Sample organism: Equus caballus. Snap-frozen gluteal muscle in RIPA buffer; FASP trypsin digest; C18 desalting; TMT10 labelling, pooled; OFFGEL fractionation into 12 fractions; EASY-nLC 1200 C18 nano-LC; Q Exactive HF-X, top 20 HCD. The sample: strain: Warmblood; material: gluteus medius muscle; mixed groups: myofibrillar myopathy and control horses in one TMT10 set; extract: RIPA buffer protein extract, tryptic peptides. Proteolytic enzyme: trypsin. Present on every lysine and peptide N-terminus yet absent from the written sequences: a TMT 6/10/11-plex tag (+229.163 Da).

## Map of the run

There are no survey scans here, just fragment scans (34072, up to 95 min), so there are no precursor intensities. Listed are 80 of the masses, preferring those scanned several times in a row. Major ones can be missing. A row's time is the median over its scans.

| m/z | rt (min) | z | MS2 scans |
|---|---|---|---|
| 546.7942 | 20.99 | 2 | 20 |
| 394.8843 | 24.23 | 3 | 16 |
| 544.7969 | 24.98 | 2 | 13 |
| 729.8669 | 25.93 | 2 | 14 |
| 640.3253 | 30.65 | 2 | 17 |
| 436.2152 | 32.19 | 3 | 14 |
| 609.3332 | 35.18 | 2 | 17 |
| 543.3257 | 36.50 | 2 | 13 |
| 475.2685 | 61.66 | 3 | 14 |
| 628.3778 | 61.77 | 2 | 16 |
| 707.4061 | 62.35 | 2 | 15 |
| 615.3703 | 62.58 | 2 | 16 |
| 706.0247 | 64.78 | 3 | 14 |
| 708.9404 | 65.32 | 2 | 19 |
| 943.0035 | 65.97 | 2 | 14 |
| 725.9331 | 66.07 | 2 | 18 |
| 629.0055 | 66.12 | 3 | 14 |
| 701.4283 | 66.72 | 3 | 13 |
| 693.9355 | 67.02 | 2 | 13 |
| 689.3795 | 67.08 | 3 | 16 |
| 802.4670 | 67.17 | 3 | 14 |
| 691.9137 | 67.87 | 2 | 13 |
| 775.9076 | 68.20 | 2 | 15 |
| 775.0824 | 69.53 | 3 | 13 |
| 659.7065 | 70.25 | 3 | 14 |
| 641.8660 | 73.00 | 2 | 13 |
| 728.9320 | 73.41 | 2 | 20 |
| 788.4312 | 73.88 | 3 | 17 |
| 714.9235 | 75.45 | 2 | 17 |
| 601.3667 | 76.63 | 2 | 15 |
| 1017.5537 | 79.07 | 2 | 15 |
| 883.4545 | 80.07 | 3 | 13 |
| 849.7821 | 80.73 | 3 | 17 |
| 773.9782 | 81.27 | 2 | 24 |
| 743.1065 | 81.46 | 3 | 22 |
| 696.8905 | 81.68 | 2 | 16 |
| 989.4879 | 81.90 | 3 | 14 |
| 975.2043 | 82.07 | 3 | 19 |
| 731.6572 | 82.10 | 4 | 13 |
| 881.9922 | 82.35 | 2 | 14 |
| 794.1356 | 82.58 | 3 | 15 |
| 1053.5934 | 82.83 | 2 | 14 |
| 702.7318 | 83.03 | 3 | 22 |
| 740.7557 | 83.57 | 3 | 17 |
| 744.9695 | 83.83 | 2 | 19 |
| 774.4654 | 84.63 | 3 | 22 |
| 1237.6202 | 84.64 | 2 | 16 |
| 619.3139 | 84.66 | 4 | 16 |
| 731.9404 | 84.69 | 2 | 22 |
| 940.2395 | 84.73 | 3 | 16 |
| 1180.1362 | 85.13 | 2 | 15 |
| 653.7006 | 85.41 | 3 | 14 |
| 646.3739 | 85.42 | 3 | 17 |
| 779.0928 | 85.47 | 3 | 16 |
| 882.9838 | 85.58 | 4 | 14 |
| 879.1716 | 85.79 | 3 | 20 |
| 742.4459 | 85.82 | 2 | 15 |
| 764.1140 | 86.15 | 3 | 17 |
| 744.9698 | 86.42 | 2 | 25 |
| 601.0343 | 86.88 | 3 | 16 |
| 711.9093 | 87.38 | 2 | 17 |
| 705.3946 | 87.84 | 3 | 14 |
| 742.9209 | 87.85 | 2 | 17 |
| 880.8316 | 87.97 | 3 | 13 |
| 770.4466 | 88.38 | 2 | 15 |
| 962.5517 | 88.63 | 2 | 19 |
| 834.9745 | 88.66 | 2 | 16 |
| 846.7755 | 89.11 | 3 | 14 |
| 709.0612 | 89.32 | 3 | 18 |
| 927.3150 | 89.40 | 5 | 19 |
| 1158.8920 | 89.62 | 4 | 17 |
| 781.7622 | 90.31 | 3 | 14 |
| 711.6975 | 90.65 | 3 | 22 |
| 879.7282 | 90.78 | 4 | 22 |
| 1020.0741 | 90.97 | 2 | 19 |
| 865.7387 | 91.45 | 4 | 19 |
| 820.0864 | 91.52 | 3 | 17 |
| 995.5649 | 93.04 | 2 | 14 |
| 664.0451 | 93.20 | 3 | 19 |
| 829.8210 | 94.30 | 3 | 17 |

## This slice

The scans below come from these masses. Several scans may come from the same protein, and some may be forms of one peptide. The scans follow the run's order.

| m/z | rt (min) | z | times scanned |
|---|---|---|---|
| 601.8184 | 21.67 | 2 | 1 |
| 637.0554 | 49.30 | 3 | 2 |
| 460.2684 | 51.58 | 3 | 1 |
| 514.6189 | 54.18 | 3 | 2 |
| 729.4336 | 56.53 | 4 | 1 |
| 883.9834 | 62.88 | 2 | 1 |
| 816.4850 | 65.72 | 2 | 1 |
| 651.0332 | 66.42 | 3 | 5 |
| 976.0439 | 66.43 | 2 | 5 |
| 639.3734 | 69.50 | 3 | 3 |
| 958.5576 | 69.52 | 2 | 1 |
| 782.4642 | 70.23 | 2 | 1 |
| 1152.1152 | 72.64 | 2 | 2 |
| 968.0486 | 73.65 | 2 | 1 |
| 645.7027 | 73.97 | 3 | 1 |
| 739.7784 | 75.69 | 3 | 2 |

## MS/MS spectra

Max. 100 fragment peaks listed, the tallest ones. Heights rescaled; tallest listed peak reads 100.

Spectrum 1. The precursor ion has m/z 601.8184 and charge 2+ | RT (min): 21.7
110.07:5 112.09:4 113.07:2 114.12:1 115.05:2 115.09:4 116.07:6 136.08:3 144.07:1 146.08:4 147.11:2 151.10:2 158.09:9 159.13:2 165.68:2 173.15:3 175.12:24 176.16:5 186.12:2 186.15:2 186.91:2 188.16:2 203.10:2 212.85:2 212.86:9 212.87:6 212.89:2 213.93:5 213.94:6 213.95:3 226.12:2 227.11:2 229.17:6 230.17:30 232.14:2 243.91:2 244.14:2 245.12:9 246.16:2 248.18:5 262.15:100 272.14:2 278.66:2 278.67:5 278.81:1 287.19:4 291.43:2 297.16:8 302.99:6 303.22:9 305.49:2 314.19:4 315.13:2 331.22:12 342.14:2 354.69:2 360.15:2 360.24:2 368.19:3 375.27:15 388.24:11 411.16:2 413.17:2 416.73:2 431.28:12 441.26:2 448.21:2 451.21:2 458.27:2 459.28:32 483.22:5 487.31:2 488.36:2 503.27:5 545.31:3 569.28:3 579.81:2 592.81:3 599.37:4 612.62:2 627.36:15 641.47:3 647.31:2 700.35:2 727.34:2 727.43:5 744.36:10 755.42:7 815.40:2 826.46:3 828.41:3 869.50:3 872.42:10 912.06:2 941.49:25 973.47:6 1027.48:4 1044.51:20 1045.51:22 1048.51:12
Peaks accounted for:
R-NH3 immonium: 112.09
y1-NH3: 158.09
y1: 175.12
internal-GAP: 226.12
tag ion: 230.17
y2-H2O: 244.14
y2-NH3: 245.12
y2: 262.15
internal-PAQ: 297.16
a1: 303.22
internal-QAD: 315.13
b1: 331.22
y3-NH3: 360.15
a2: 360.24
internal-APAQ: 368.19
b2: 388.24
a3: 431.28
b3-H2O: 441.26
y4: 448.21
b3: 459.28
internal-PAQAD: 483.22
p-H2O(2+): 592.81
a5: 599.37
b5: 627.36
y6: 647.31
y7-NH3: 727.34
a6: 727.43
y7: 744.36
b6: 755.42
y8: 815.40
b7: 826.46
y9: 872.42
b8: 941.49
Match: TGAPAQADSR
Assignment confidence: 99%
From: Transcription factor BTF3 (BTF3, A0A9L0TFZ6)

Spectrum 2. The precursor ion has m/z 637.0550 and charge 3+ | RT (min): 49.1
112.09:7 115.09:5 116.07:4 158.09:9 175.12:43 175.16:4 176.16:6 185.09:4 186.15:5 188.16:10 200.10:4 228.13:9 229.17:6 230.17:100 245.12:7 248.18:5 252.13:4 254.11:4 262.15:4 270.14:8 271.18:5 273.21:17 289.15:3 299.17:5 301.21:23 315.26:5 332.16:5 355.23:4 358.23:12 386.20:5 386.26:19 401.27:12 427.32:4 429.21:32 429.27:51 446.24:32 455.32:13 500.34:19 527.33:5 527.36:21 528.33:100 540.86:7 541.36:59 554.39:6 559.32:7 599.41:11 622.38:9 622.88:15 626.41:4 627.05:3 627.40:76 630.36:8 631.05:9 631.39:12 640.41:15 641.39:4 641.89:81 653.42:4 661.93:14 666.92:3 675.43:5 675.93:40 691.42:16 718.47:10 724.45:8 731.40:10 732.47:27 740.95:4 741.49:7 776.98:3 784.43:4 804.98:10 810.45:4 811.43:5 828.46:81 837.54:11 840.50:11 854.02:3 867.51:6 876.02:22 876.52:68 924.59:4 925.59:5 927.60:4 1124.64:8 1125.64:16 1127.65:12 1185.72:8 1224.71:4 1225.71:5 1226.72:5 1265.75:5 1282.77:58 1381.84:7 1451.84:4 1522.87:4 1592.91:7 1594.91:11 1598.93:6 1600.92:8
Peaks accounted for:
R-NH3 immonium: 112.09
y1-NH3: 158.09
y1: 175.12
internal-PS: 185.09
internal-GAV: 228.13
tag ion: 230.17
y2-NH3: 245.12
internal-PTA-H2O: 252.13
y2: 262.15
internal-PTA: 270.14
a1: 273.21
b1: 301.21
y3-NH3: 332.16
b2: 358.23
a3: 401.27
internal-PK-CO: 427.32
y4-NH3: 429.21
b3: 429.27
y4: 446.24
internal-PK: 455.32
a4: 500.34
b4: 528.33
b7(2+): 541.36
internal-VPK: 554.39
y5: 559.32
a5: 599.41
b5: 627.40
y6: 630.36
p-H2O(3+): 631.05
p-H2O(3+) M+1: 631.39
b9(2+): 640.41
y10(2+): 641.89
internal-PKPT: 653.42
b10-H2O(2+): 666.92
b10(2+): 675.93
y11(2+): 691.42
b6: 724.45
y7: 731.40
b11(2+): 732.47
y12(2+): 740.95
y14(2+): 804.98
y8-H2O: 810.45
y8-NH3: 811.43
y8: 828.46
internal-PKPTAL: 837.54
y9: 1185.72
y10-NH3: 1265.75
y10: 1282.77
y11: 1381.84
Match: AGAVVPKPTALPSSR
Assignment confidence: 99%
From: NADH dehydrogenase [ubiquinone] iron-sulfur protein 7, mitochondrial (NDUFS7, F7D489)

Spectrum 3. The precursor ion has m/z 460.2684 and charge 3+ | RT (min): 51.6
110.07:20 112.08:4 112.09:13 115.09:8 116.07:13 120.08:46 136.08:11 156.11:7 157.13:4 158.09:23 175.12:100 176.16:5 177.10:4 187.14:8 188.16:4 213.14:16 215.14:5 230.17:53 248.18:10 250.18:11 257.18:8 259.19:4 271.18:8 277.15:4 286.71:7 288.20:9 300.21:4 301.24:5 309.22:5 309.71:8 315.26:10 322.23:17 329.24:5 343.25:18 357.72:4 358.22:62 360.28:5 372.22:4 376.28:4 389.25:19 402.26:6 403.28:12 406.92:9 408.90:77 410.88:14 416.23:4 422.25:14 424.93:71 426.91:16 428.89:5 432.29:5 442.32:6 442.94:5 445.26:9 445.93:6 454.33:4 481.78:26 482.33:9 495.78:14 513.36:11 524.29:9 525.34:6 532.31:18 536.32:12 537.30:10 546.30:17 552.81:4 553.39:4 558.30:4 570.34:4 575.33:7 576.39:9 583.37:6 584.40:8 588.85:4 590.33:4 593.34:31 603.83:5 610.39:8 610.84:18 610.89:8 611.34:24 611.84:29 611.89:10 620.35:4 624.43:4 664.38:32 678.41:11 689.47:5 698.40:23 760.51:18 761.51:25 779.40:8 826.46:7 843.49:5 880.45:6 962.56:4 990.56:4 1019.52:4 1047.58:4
Peaks accounted for:
R-NH3 immonium: 112.09
F immonium: 120.08
y1-NH3: 158.09
y1: 175.12
tag ion: 230.17
b2(2+): 250.18
y2-NH3: 271.18
y2: 288.20
a1: 315.26
b1: 343.25
b4(2+): 358.22
y3-NH3: 372.22
y3: 389.25
b6(2+): 422.25
b2-NH3: 482.33
b7(2+): 495.78
y4: 536.32
b8-H2O(2+): 537.30
b8(2+): 546.30
y5-H2O: 575.33
b3-NH3: 583.37
y5: 593.34
y6: 664.38
b4-NH3: 698.40
y7: 779.40
b6-NH3: 826.46
b6: 843.49
y8: 880.45
a7: 962.56
b7: 990.56
y9-NH3: 1019.52
Match: IRTDAGFTLR
Assignment confidence: 99%
From: Vinculin (VCL, A0A9L0RX02)

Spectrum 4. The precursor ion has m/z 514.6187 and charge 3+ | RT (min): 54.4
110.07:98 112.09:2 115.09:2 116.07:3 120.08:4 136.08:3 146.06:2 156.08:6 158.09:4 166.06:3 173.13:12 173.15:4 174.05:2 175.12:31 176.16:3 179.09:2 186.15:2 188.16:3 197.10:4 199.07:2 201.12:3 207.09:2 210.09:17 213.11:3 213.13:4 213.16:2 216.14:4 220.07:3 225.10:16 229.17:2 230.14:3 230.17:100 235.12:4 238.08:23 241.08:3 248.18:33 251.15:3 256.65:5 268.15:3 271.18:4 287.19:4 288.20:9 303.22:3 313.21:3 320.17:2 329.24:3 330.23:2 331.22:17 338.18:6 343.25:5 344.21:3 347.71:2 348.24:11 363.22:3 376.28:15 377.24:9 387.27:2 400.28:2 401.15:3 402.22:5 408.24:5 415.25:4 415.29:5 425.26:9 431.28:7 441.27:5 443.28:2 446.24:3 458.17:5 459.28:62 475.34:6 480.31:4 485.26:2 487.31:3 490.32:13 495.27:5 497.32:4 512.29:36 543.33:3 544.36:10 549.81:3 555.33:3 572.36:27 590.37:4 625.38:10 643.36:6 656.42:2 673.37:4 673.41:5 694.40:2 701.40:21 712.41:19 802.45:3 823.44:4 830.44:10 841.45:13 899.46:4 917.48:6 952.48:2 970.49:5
Peaks accounted for:
H immonium: 110.07
R-NH3 immonium: 112.09
y1-NH3: 158.09
internal-SI-CO: 173.13
y1: 175.12
internal-SH-CO: 197.10
internal-SI: 201.12
internal-SH-H2O: 207.09
y3(2+): 213.13
internal-SH: 225.10
tag ion: 230.17
internal-HL: 251.15
y4(2+): 256.65
y2-NH3: 271.18
y2: 288.20
a1: 303.22
internal-ISH-H2O: 320.17
b1: 331.22
internal-ISH: 338.18
y3-NH3: 408.24
y3: 425.26
a2: 431.28
b2-H2O: 441.27
b2: 459.28
y4-NH3: 495.27
y4: 512.29
a3: 544.36
b3-NH3: 555.33
b3: 572.36
y5: 625.38
a4: 673.41
y6-H2O: 694.40
b4: 701.40
y6: 712.41
a5: 802.45
y7-H2O: 823.44
b5: 830.44
y7: 841.45
b6-H2O: 899.46
b6: 917.48
y8-H2O: 952.48
y8: 970.49
Match: TQLEESISHLR
Assignment confidence: 99%
From: MICOS complex subunit (APOO, A0A9L0SNQ2)

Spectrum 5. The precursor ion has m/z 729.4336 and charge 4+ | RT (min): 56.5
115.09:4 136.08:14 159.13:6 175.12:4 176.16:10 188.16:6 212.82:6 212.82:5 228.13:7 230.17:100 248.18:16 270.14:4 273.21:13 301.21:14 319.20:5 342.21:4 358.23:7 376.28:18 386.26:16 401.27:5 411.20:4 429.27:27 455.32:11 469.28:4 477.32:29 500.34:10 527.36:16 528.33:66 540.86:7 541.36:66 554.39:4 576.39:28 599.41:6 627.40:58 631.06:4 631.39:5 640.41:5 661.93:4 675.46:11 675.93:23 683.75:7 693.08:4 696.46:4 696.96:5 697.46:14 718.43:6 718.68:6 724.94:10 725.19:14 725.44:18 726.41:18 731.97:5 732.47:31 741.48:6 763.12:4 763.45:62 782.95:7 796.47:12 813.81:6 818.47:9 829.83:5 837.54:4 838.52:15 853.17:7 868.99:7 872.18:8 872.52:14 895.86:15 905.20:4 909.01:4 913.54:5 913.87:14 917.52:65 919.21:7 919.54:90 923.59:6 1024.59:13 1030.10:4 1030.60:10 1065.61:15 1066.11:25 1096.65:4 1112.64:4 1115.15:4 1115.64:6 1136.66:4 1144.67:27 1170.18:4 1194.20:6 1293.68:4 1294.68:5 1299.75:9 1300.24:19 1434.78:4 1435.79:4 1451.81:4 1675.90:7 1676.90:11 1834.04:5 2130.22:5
Against scan 2, the neutral mass is about 1005.56 Da heavier. The peaks in common include scan 2's b2, b3, b4, b5, b7(2+), b9(2+), b10(2+) and b11(2+). Shifted by that mass, divided by the ion's charge: scan 2's y4 to 1451.81 (y11 here), y8 to 1834.04 (y15 here), y10(2+) to 1144.67 (y17(2+) here), y11(2+) to 1194.20 (y18(2+) here).
Peaks accounted for:
Y immonium: 136.08
internal-GAV: 228.13
tag ion: 230.17
internal-PTA: 270.14
a1: 273.21
b1: 301.21
b2: 358.23
y1: 376.28
a3: 401.27
b3: 429.27
internal-PK: 455.32
y2: 477.32
a4: 500.34
b4: 528.33
b7(2+): 541.36
internal-VPK: 554.39
y3: 576.39
a5: 599.41
b5: 627.40
b15(3+): 631.06
b15(3+) M+1: 631.39
b9(2+): 640.41
y4: 675.46
b10(2+): 675.93
b17(3+): 693.08
p-H2O(4+): 724.94
p-NH3(4+): 725.19
p-NH3(4+) M+1: 725.44
y11(2+): 726.41
b11(2+): 732.47
y17(3+): 763.45
y12(2+): 782.95
y18(3+): 796.47
y13(2+): 818.47
internal-PKPTAL: 837.54
y5: 838.52
y14(2+): 868.99
y21(3+): 872.18
y21(3+) M+1: 872.52
y15-NH3(2+): 909.01
y15(2+): 917.52
y7: 1024.59
b17-H2O(2+): 1030.10
b17-NH3(2+): 1030.60
y17(2+): 1144.67
b19(2+): 1170.18
y18(2+): 1194.20
y11-NH3: 1434.78
y11-NH3 M+1: 1435.79
y11: 1451.81
y15: 1834.04
Match: AGAVVPKPTALPSSRGEYVVTK
Assignment confidence: 99%
From: NADH dehydrogenase [ubiquinone] iron-sulfur protein 7, mitochondrial (NDUFS7, F7D489)

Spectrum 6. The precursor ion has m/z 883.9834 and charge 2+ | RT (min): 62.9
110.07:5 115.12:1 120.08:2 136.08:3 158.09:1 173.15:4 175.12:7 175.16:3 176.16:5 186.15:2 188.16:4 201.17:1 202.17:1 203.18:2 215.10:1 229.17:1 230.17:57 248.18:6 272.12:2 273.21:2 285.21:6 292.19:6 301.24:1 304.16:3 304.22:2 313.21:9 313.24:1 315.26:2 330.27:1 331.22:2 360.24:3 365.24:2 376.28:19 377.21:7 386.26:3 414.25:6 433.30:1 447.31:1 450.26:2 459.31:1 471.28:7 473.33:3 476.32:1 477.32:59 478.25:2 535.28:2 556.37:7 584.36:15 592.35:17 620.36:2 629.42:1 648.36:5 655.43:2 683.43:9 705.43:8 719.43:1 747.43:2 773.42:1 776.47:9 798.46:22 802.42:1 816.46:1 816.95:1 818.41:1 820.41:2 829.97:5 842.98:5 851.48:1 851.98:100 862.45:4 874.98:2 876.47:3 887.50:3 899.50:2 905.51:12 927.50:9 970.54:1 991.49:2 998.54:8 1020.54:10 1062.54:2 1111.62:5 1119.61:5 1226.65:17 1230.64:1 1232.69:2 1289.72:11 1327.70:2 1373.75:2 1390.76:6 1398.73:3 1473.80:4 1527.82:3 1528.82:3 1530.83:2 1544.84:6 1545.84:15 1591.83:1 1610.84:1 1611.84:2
Peaks accounted for:
tag ion: 230.17
y1: 376.28
b1: 377.21
b2-CH4SO: 414.25
a2: 450.26
y2-H2O: 459.31
b3-CH4SO: 471.28
y2: 477.32
b2: 478.25
b3: 535.28
b4-CH4SO: 584.36
y3: 592.35
a4: 620.36
b4: 648.36
b5-CH4SO: 683.43
y4: 705.43
a5: 719.43
b5: 747.43
y5: 776.47
b6-CH4SO: 798.46
p-CH4SO(2+): 851.98
b6: 862.45
p-H2O(2+): 874.98
y6-H2O: 887.50
y6: 905.51
b7-CH4SO: 927.50
b7: 991.49
b8-CH4SO: 998.54
y7: 1020.54
b8: 1062.54
b9-CH4SO: 1111.62
y8: 1119.61
b10-CH4SO: 1226.65
y9: 1232.69
y10: 1289.72
b11-CH4SO: 1327.70
y11-NH3: 1373.75
y11: 1390.76
Match: M(+15.99)TGLVDEAIDTK
Assignment confidence: 99%
From: Vinculin (VCL, A0A9L0RX02)

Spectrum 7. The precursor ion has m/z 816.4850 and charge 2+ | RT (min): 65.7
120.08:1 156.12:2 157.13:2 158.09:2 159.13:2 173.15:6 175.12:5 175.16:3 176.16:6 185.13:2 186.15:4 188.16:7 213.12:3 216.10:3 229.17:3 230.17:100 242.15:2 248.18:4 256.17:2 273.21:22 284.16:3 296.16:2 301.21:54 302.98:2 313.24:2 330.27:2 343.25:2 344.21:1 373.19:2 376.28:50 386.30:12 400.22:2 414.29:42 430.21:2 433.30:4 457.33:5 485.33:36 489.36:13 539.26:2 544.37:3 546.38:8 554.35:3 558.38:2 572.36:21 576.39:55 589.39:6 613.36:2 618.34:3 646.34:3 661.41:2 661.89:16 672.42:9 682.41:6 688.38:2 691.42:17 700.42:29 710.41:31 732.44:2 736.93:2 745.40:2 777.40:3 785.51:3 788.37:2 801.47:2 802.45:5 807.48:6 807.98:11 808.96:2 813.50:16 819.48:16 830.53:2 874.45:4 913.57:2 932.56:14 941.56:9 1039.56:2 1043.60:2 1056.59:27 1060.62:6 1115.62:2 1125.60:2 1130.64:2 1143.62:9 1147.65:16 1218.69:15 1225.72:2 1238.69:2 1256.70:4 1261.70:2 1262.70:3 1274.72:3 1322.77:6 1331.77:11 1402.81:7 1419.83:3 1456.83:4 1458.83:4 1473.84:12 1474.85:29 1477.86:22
Peaks accounted for:
internal-LA-CO: 157.13
internal-LA: 185.13
internal-SQ: 216.10
tag ion: 230.17
internal-QL: 242.15
a1: 273.21
b1: 301.21
y1: 376.28
a2: 386.30
internal-LASQ: 400.22
b2: 414.29
a3: 457.33
b3: 485.33
y2: 489.36
a4: 544.37
b4-H2O: 554.35
y3-H2O: 558.38
b4: 572.36
y3: 576.39
a5: 672.42
b5-H2O: 682.41
y4: 691.42
b5: 700.42
a6: 785.51
y5-H2O: 801.47
y5-NH3: 802.45
p-H2O(2+): 807.48
p-NH3(2+): 807.98
b6: 813.50
y5: 819.48
a7: 913.57
y6: 932.56
b7: 941.56
b8-NH3: 1039.56
y7-NH3: 1043.60
b8: 1056.59
y7: 1060.62
a9: 1115.62
b9-H2O: 1125.60
b9: 1143.62
y8: 1147.65
y9: 1218.69
b10-H2O: 1238.69
b10: 1256.70
y10: 1331.77
Match: ALASQLQDSLK
Assignment confidence: 99%
From: Vinculin (VCL, A0A9L0RX02)

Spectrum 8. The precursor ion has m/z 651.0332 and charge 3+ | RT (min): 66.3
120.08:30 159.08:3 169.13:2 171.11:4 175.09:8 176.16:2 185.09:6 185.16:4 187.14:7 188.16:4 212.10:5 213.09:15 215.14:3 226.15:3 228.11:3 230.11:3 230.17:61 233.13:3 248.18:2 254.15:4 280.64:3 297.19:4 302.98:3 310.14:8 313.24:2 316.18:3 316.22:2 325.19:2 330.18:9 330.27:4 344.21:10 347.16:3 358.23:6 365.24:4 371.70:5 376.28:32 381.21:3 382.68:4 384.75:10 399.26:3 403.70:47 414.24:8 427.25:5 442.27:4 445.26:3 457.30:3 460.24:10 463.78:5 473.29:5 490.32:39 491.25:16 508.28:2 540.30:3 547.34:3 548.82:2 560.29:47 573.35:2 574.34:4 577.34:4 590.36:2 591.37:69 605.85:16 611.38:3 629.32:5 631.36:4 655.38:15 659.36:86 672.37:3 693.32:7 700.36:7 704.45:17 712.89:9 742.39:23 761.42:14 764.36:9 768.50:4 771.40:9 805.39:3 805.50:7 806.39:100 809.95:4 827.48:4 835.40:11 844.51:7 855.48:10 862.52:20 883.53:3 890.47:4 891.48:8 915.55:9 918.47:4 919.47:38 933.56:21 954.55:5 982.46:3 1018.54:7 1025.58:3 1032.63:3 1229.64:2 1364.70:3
Peaks accounted for:
internal-GT: 159.08
internal-VA: 171.11
internal-TL-CO: 187.14
internal-AGT-H2O: 212.10
internal-TL: 215.14
internal-AGT: 230.11
tag ion: 230.17
internal-TLT: 316.18
y4-NH3(2+): 344.21
b1: 358.23
y1: 376.28
b2-H2O: 427.25
b2: 445.26
y2-NH3: 473.29
y2: 490.32
b3: 560.29
y9(2+): 573.35
y3-NH3: 574.34
y3: 591.37
a4: 631.36
b4: 659.36
y4: 704.45
b5-CH4SO: 742.39
y5: 805.50
b5: 806.39
y6-H2O: 844.51
b6-CH4SO: 855.48
y6: 862.52
a6: 891.48
y7-H2O: 915.55
b6: 919.47
y7: 933.56
b7-CH4SO: 954.55
b7: 1018.54
b8-CH4SO: 1025.58
y8: 1032.63
b10-H2O: 1229.64
Match: QSDVM(+15.99)IVAGTLTNK
Assignment confidence: 99%
From: NADH dehydrogenase [ubiquinone] iron-sulfur protein 7, mitochondrial (NDUFS7, F7D489)

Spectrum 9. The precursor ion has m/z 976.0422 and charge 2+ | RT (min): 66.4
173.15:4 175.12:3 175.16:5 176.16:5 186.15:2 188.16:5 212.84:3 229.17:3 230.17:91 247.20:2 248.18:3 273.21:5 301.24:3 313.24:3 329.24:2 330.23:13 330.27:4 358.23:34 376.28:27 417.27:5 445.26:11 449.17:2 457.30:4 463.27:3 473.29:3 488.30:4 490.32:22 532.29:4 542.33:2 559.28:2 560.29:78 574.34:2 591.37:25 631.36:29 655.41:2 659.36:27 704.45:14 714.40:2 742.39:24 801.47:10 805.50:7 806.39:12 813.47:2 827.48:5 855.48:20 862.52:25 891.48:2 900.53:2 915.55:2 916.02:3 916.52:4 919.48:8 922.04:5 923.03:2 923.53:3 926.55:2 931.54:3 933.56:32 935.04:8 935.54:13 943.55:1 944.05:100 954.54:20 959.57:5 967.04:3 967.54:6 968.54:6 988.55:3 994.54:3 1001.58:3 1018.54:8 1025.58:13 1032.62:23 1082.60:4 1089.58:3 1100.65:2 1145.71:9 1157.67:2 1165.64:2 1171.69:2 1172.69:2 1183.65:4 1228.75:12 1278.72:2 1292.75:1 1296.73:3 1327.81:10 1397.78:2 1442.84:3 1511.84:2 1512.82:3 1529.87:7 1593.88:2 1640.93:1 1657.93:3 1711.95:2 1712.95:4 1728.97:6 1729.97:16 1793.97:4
The same neutral mass as scan 8, at another charge and at about the same time. Recurring here: scan 8's y1, y2, y3, y4, y5, y6, y7 and y8.
Peaks accounted for:
tag ion: 230.17
a1: 330.23
b1: 358.23
y1: 376.28
a2: 417.27
b2: 445.26
internal-SDVM(+15.99): 449.17
y2-NH3: 473.29
y2: 490.32
a3: 532.29
b3: 560.29
y3-NH3: 574.34
y3: 591.37
a4: 631.36
b4: 659.36
y4: 704.45
b5-CH4SO: 742.39
y5: 805.50
b5: 806.39
b6-CH4SO: 855.48
y6: 862.52
a6: 891.48
y7-H2O: 915.55
b6: 919.48
y7: 933.56
p-CH4SO(2+): 944.05
b7-CH4SO: 954.54
p-H2O(2+): 967.04
p-NH3(2+): 967.54
b7: 1018.54
b8-CH4SO: 1025.58
y8: 1032.62
b9-CH4SO: 1082.60
b8: 1089.58
y9: 1145.71
b10-CH4SO: 1183.65
y10-CH4SO: 1228.75
y10: 1292.75
b11-CH4SO: 1296.73
y11-CH4SO: 1327.81
b12-CH4SO: 1397.78
y12-CH4SO: 1442.84
y13-CH4SO: 1529.87
y13: 1593.88
Match: QSDVM(+15.99)IVAGTLTNK
Assignment confidence: 99%
From: NADH dehydrogenase [ubiquinone] iron-sulfur protein 7, mitochondrial (NDUFS7, F7D489)

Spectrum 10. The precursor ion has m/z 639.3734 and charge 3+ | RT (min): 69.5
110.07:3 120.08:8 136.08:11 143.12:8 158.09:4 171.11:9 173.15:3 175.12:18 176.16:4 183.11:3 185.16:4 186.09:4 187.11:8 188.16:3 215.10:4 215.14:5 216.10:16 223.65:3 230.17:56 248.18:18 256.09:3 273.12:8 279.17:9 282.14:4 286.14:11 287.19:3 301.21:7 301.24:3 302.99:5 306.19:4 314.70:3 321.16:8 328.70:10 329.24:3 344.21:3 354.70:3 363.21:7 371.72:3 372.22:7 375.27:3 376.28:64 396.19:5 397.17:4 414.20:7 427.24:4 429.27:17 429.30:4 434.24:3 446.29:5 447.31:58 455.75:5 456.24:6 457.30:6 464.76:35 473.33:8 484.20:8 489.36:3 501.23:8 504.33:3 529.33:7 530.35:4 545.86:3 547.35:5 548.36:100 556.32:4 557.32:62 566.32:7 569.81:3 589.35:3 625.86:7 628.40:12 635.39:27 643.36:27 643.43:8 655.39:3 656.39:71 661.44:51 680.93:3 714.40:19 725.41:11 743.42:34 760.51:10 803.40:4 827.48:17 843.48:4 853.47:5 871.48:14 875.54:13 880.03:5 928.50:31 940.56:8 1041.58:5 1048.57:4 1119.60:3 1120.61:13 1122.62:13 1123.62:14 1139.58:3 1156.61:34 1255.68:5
Peaks accounted for:
internal-GL-CO: 143.12
internal-QG-CO: 158.09
internal-GL: 171.11
internal-QG: 186.09
internal-VS: 187.11
internal-DV: 215.10
internal-LT: 215.14
internal-SQ: 216.10
tag ion: 230.17
internal-SQG: 273.12
internal-GLD: 286.14
b1: 301.21
y1: 376.28
internal-QGLD: 414.20
b2: 429.27
y2-H2O: 429.30
y2: 447.31
a3: 529.33
y3-H2O: 530.35
y3: 548.36
b3: 557.32
a4: 628.40
y4-H2O: 643.43
b4: 656.39
y4: 661.44
b5-H2O: 725.41
b5: 743.42
y5: 760.51
a6: 843.48
b6-H2O: 853.47
b6: 871.48
y6: 875.54
b7: 928.50
b8: 1041.58
b9-NH3: 1139.58
b9: 1156.61
b10: 1255.68
Match: AQQVSQGLDVLTAK
Assignment confidence: 99%
From: Vinculin (VCL, A0A9L0RX02)
Likely co-fragmented peptide: GGIADALLYR, 2+, precursor 639.37. Ions: y1 175.12, b2 344.21, b3 457.30, y5 635.39, b5 643.36, b6 714.40, b7 827.48, b8 940.56

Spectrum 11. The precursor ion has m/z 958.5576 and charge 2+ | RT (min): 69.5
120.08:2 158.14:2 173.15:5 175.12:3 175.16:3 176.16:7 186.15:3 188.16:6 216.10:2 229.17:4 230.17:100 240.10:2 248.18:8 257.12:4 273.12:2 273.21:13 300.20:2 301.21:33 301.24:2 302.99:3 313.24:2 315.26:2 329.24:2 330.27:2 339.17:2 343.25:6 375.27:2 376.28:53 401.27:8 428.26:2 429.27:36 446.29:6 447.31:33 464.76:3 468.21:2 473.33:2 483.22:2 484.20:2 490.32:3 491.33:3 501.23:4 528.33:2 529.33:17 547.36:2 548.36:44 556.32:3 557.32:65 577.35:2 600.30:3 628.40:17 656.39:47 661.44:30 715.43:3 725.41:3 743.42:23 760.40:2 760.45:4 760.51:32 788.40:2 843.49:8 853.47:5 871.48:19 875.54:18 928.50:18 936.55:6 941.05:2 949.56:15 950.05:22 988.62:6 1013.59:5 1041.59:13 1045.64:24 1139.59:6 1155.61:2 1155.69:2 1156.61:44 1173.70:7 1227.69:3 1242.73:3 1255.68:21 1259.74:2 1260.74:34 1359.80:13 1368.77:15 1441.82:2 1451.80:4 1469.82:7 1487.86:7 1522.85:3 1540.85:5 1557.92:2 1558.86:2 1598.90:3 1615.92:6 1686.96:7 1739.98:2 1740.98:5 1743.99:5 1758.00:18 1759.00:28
Same neutral mass as scan 10, at another charge and at about the same time. Shared peaks include scan 10's b9, b10, y1, y2, y3, y4, y5 and y6.
Peaks accounted for:
internal-SQ: 216.10
tag ion: 230.17
internal-QQ: 257.12
internal-SQG: 273.12
a1: 273.21
b1: 301.21
y1: 376.28
a2: 401.27
b2: 429.27
y2: 447.31
a3: 529.33
y3: 548.36
b3: 557.32
a4: 628.40
b4: 656.39
y4: 661.44
a5: 715.43
b5-H2O: 725.41
b5: 743.42
y5: 760.51
a6: 843.49
b6-H2O: 853.47
b6: 871.48
y6: 875.54
b7: 928.50
p-H2O(2+): 949.56
p-NH3(2+): 950.05
y7: 988.62
a8: 1013.59
b8: 1041.59
y8: 1045.64
b9-NH3: 1139.59
y9-H2O: 1155.69
b9: 1156.61
y9: 1173.70
a10: 1227.69
y10-H2O: 1242.73
b10: 1255.68
y10: 1260.74
y11: 1359.80
b11: 1368.77
a12: 1441.82
b12-H2O: 1451.80
b12: 1469.82
y12: 1487.86
b13-H2O: 1522.85
b13: 1540.85
y13-NH3: 1598.90
y13: 1615.92
Match: AQQVSQGLDVLTAK
Assignment confidence: 99%
From: Vinculin (VCL, A0A9L0RX02)

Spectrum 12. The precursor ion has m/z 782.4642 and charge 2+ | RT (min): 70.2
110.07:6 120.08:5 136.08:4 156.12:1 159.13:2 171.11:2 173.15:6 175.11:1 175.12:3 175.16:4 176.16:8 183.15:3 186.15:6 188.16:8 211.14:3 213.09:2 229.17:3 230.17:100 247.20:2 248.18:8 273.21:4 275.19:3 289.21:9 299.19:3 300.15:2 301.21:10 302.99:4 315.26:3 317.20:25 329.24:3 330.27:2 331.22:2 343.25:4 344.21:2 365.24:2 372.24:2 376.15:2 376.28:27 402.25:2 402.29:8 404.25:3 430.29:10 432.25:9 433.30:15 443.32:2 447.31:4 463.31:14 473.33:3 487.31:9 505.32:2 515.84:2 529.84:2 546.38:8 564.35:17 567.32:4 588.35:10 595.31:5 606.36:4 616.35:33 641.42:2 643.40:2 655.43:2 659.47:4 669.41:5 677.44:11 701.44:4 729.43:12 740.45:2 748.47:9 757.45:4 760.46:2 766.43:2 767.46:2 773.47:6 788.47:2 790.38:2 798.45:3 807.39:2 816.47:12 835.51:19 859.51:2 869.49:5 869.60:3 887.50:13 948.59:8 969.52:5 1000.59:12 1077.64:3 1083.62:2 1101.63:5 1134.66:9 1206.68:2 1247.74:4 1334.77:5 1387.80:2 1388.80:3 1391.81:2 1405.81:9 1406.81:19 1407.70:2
Peaks accounted for:
internal-LG: 171.11
tag ion: 230.17
a1: 289.21
internal-LGE: 300.15
b1: 317.20
y1: 376.28
a2: 402.29
b2: 430.29
y2: 463.31
b3: 487.31
y3: 564.35
a4: 588.35
b4: 616.35
y4: 677.44
a5: 701.44
b5: 729.43
y5: 748.47
p-H2O(2+): 773.47
a6: 788.47
b6-H2O: 798.45
b6: 816.47
y6: 835.51
a7: 859.51
b7-H2O: 869.49
b7: 887.50
y7: 948.59
b8: 1000.59
y8: 1077.64
b9-H2O: 1083.62
b9: 1101.63
y9: 1134.66
y10: 1247.74
Match: SLGEISALTSK
Assignment confidence: 99%
From: Vinculin (VCL, A0A9L0RX02)
Likely co-fragmented peptide: AMYPDYFAK, 2+, precursor 782.41. Ions: b2 432.25, y2 447.31, b3 595.31, y4 757.45, b5 807.39, y6 969.52

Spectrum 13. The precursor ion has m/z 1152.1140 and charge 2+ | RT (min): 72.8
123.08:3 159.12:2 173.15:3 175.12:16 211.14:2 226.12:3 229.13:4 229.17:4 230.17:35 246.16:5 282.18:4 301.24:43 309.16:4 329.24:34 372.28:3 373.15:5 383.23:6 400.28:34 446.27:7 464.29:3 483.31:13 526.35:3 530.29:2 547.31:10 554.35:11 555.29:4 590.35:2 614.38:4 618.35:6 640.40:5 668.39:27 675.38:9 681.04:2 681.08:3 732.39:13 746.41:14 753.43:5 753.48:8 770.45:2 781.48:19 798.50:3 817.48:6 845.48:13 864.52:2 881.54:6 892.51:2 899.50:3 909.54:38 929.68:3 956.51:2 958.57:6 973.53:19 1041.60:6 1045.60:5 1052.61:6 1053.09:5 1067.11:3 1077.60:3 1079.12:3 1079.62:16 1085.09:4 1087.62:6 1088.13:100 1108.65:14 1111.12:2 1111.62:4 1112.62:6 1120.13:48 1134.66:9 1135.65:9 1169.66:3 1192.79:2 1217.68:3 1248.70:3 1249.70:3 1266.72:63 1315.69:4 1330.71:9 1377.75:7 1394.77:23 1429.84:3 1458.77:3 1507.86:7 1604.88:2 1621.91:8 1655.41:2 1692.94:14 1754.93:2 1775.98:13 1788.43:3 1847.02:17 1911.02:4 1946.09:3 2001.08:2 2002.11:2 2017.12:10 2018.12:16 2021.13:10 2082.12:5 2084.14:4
Peaks accounted for:
y1: 175.12
y2-NH3: 229.13
tag ion: 230.17
y2: 246.16
a1: 301.24
b1: 329.24
a2: 372.28
internal-PQM(+15.99): 373.15
b2: 400.28
y4: 446.27
b3-CH4SO: 483.31
y5-NH3: 530.29
b3: 547.31
b4-CH4SO: 554.35
a4: 590.35
b4: 618.35
b5-CH4SO: 668.39
y7: 675.38
b5: 732.39
y8: 746.41
b6-CH4SO: 781.48
a6: 817.48
b6: 845.48
b7-CH4SO: 909.54
b7-NH3: 956.51
y10: 958.57
b7: 973.53
y11-CH4SO: 1041.60
p-CH4SO(2+): 1120.13
y12-CH4SO: 1169.66
y13-CH4SO: 1266.72
y13: 1330.71
y14-CH4SO: 1394.77
b11: 1458.77
y15-CH4SO: 1507.86
y16-CH4SO: 1621.91
y17-CH4SO: 1692.94
y19-CH4SO: 1911.02
Match: VAM(+15.99)ANIQPQM(+15.99)LVAGATSIAR
Assignment confidence: 99%
From: Vinculin (VCL, A0A9L0RX02)

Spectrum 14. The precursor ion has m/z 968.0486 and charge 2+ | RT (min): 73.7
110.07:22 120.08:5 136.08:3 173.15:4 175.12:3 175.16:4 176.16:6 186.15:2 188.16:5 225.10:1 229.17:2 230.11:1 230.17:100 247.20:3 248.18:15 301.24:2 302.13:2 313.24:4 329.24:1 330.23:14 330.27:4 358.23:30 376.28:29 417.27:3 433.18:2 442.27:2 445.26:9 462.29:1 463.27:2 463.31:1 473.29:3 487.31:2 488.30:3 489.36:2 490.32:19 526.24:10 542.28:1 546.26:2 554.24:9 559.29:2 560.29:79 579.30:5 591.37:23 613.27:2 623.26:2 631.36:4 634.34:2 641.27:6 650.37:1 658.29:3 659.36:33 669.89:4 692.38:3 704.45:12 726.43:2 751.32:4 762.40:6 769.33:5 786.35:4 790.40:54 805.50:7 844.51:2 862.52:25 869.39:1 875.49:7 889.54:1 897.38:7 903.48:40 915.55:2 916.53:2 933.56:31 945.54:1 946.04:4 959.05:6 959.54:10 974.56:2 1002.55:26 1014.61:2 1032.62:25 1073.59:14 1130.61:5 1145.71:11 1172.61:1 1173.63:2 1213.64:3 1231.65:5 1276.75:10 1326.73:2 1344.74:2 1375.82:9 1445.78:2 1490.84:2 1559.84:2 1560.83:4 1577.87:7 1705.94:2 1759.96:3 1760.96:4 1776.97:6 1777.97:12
Relative to scan 9, this peptide measures about 15.99 Da lighter. The peaks in common include that scan's y2, y3, y4, y5, y6, y7, y8 and y9. Shifted by that mass: scan 9's b5 to 790.40, b6 to 903.48, b7 to 1002.55, b8 to 1073.59, y10 to 1276.75.
Peaks accounted for:
internal-AGT: 230.11
tag ion: 230.17
internal-SDV: 302.13
a1: 330.23
b1: 358.23
y1: 376.28
a2: 417.27
internal-SDVM: 433.18
b2: 445.26
y2-NH3: 473.29
y2: 490.32
b3-H2O: 542.28
b3: 560.29
y3: 591.37
a4: 631.36
b4: 659.36
y4: 704.45
a5: 762.40
b5: 790.40
y5: 805.50
y6-H2O: 844.51
y6: 862.52
a6: 875.49
b6: 903.48
y7-H2O: 915.55
y7-NH3: 916.53
y7: 933.56
p-H2O(2+): 959.05
p-NH3(2+): 959.54
a7: 974.56
b7: 1002.55
y8-H2O: 1014.61
y8: 1032.62
b8: 1073.59
b9: 1130.61
y9: 1145.71
b10-H2O: 1213.64
b10: 1231.65
y10: 1276.75
b11-H2O: 1326.73
b11: 1344.74
y11: 1375.82
b12: 1445.78
y12: 1490.84
b13: 1559.84
y13: 1577.87
Match: QSDVMIVAGTLTNK
Assignment confidence: 99%
From: NADH dehydrogenase [ubiquinone] iron-sulfur protein 7, mitochondrial (NDUFS7, F7D489)

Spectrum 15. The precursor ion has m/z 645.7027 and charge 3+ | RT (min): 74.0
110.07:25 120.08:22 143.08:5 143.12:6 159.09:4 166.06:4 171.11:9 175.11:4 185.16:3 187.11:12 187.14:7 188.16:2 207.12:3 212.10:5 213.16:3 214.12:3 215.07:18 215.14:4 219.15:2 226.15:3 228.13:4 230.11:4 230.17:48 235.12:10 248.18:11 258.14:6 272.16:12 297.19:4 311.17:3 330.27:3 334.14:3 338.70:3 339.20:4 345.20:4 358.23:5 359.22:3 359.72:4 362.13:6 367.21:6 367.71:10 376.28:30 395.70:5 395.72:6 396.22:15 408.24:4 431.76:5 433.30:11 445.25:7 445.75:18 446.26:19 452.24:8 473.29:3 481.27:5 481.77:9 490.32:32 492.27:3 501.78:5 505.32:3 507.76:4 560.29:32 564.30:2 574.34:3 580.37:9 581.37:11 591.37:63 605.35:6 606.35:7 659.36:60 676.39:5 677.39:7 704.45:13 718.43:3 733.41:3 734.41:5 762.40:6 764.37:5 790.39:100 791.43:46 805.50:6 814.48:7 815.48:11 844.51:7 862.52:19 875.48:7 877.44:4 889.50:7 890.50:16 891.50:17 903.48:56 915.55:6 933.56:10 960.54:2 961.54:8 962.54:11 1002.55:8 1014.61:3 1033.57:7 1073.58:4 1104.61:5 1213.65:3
The same neutral mass as scan 14, at another charge and at about the same time. Recurring here: that scan's b8, y1, y2, y3, y4, y5, y6 and y7.
Peaks accounted for:
internal-VA-CO: 143.12
internal-VA: 171.11
internal-IV-CO: 185.16
internal-TL-CO: 187.14
internal-AGT-H2O: 212.10
internal-IV: 213.16
internal-TL: 215.14
internal-VAG: 228.13
internal-AGT: 230.11
tag ion: 230.17
internal-GTL: 272.16
b1: 358.23
y1: 376.28
y2-NH3: 473.29
y2: 490.32
b3: 560.29
y3-NH3: 574.34
y3: 591.37
b4: 659.36
y4: 704.45
a5: 762.40
b5: 790.39
y5: 805.50
y6-H2O: 844.51
y6: 862.52
a6: 875.48
b6: 903.48
y7-H2O: 915.55
y7: 933.56
b7: 1002.55
y8-H2O: 1014.61
b8: 1073.58
b10-H2O: 1213.65
Match: QSDVMIVAGTLTNK
Assignment confidence: 99%
From: NADH dehydrogenase [ubiquinone] iron-sulfur protein 7, mitochondrial (NDUFS7, F7D489)

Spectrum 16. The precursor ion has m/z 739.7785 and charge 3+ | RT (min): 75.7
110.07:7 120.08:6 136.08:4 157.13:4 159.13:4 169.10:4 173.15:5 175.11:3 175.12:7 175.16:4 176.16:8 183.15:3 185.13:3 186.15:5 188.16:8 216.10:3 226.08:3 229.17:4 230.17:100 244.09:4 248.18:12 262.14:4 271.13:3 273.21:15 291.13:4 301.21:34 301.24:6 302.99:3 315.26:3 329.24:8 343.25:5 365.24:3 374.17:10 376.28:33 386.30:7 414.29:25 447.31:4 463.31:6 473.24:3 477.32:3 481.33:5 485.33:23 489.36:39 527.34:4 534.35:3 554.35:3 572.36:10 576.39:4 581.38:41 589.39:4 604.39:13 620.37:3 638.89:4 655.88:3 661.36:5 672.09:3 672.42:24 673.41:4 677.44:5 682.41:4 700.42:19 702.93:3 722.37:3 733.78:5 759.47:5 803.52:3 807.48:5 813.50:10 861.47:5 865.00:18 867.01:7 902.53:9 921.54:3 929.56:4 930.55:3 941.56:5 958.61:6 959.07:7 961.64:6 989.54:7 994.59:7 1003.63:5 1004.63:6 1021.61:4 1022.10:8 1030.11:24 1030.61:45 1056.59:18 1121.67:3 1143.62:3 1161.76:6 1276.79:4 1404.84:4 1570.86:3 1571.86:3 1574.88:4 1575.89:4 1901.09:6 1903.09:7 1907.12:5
Against scan 7, this peptide measures about 585.36 Da heavier. Shared peaks include that scan's b4, b5, b6, b7, b8, b9, y1 and y2. Shifted by that mass: scan 7's y3 to 1161.76 (y6 here), y4 to 1276.79 (y7 here), y5 to 1404.84 (y8 here).
Peaks accounted for:
internal-LA-CO: 157.13
internal-LA: 185.13
internal-SQ: 216.10
tag ion: 230.17
internal-QD: 244.09
a1: 273.21
b1: 301.21
y1: 376.28
a2: 386.30
b2: 414.29
y4(2+): 481.33
b3: 485.33
y2: 489.36
b4-H2O: 554.35
b4: 572.36
y6(2+): 581.38
y3: 604.39
y7(2+): 638.89
a5: 672.42
internal-DSLK: 673.41
b5-H2O: 682.41
b5: 700.42
y8(2+): 702.93
p-H2O(3+): 733.78
y9(2+): 759.47
b11(2+): 807.48
b6: 813.50
b12(2+): 865.00
y11(2+): 867.01
y12(2+): 902.53
b13(2+): 921.54
b7: 941.56
y13(2+): 959.07
y4: 961.64
b8: 1056.59
b9: 1143.62
y6: 1161.76
y7: 1276.79
y8: 1404.84
Match: ALASQLQDSLKDLK
Assignment confidence: 99%
From: Vinculin (VCL, A0A9L0RX02)

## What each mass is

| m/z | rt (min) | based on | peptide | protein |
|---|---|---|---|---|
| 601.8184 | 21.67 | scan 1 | TGAPAQADSR | BTF3 |
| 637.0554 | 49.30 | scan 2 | AGAVVPKPTALPSSR | NDUFS7 |
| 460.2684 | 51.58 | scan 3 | IRTDAGFTLR | VCL |
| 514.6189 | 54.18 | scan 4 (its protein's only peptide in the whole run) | TQLEESISHLR | APOO (rests on one peptide) |
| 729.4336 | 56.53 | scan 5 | AGAVVPKPTALPSSRGEYVVTK | NDUFS7 |
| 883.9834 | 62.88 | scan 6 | M(+15.99)TGLVDEAIDTK | VCL |
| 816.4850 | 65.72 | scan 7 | ALASQLQDSLK | VCL |
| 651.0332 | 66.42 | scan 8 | QSDVM(+15.99)IVAGTLTNK | NDUFS7 |
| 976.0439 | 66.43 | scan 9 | QSDVM(+15.99)IVAGTLTNK | NDUFS7 |
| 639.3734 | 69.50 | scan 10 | AQQVSQGLDVLTAK | VCL |
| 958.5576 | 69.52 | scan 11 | AQQVSQGLDVLTAK | VCL |
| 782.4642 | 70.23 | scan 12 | SLGEISALTSK | VCL |
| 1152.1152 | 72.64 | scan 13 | VAM(+15.99)ANIQPQM(+15.99)LVAGATSIAR | VCL |
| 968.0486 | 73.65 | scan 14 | QSDVMIVAGTLTNK | NDUFS7 |
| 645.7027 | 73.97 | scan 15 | QSDVMIVAGTLTNK | NDUFS7 |
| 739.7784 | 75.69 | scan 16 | ALASQLQDSLKDLK | VCL |

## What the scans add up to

- Scans 2, 5, 8, 9, 14 and 15: 3 peptides of NADH dehydrogenase [ubiquinone] iron-sulfur protein 7, mitochondrial (NDUFS7, F7D489). These scans cover residues 48-69 and 119-132 of its 216 residues.
- Scans 3, 6, 7, 10, 11, 12, 13 and 16: 7 peptides of Vinculin (VCL, A0A9L0RX02). These scans cover residues 571-584, 652-662, 789-802, 927-938, 957-976 and 1334-1343 of its 1352 residues.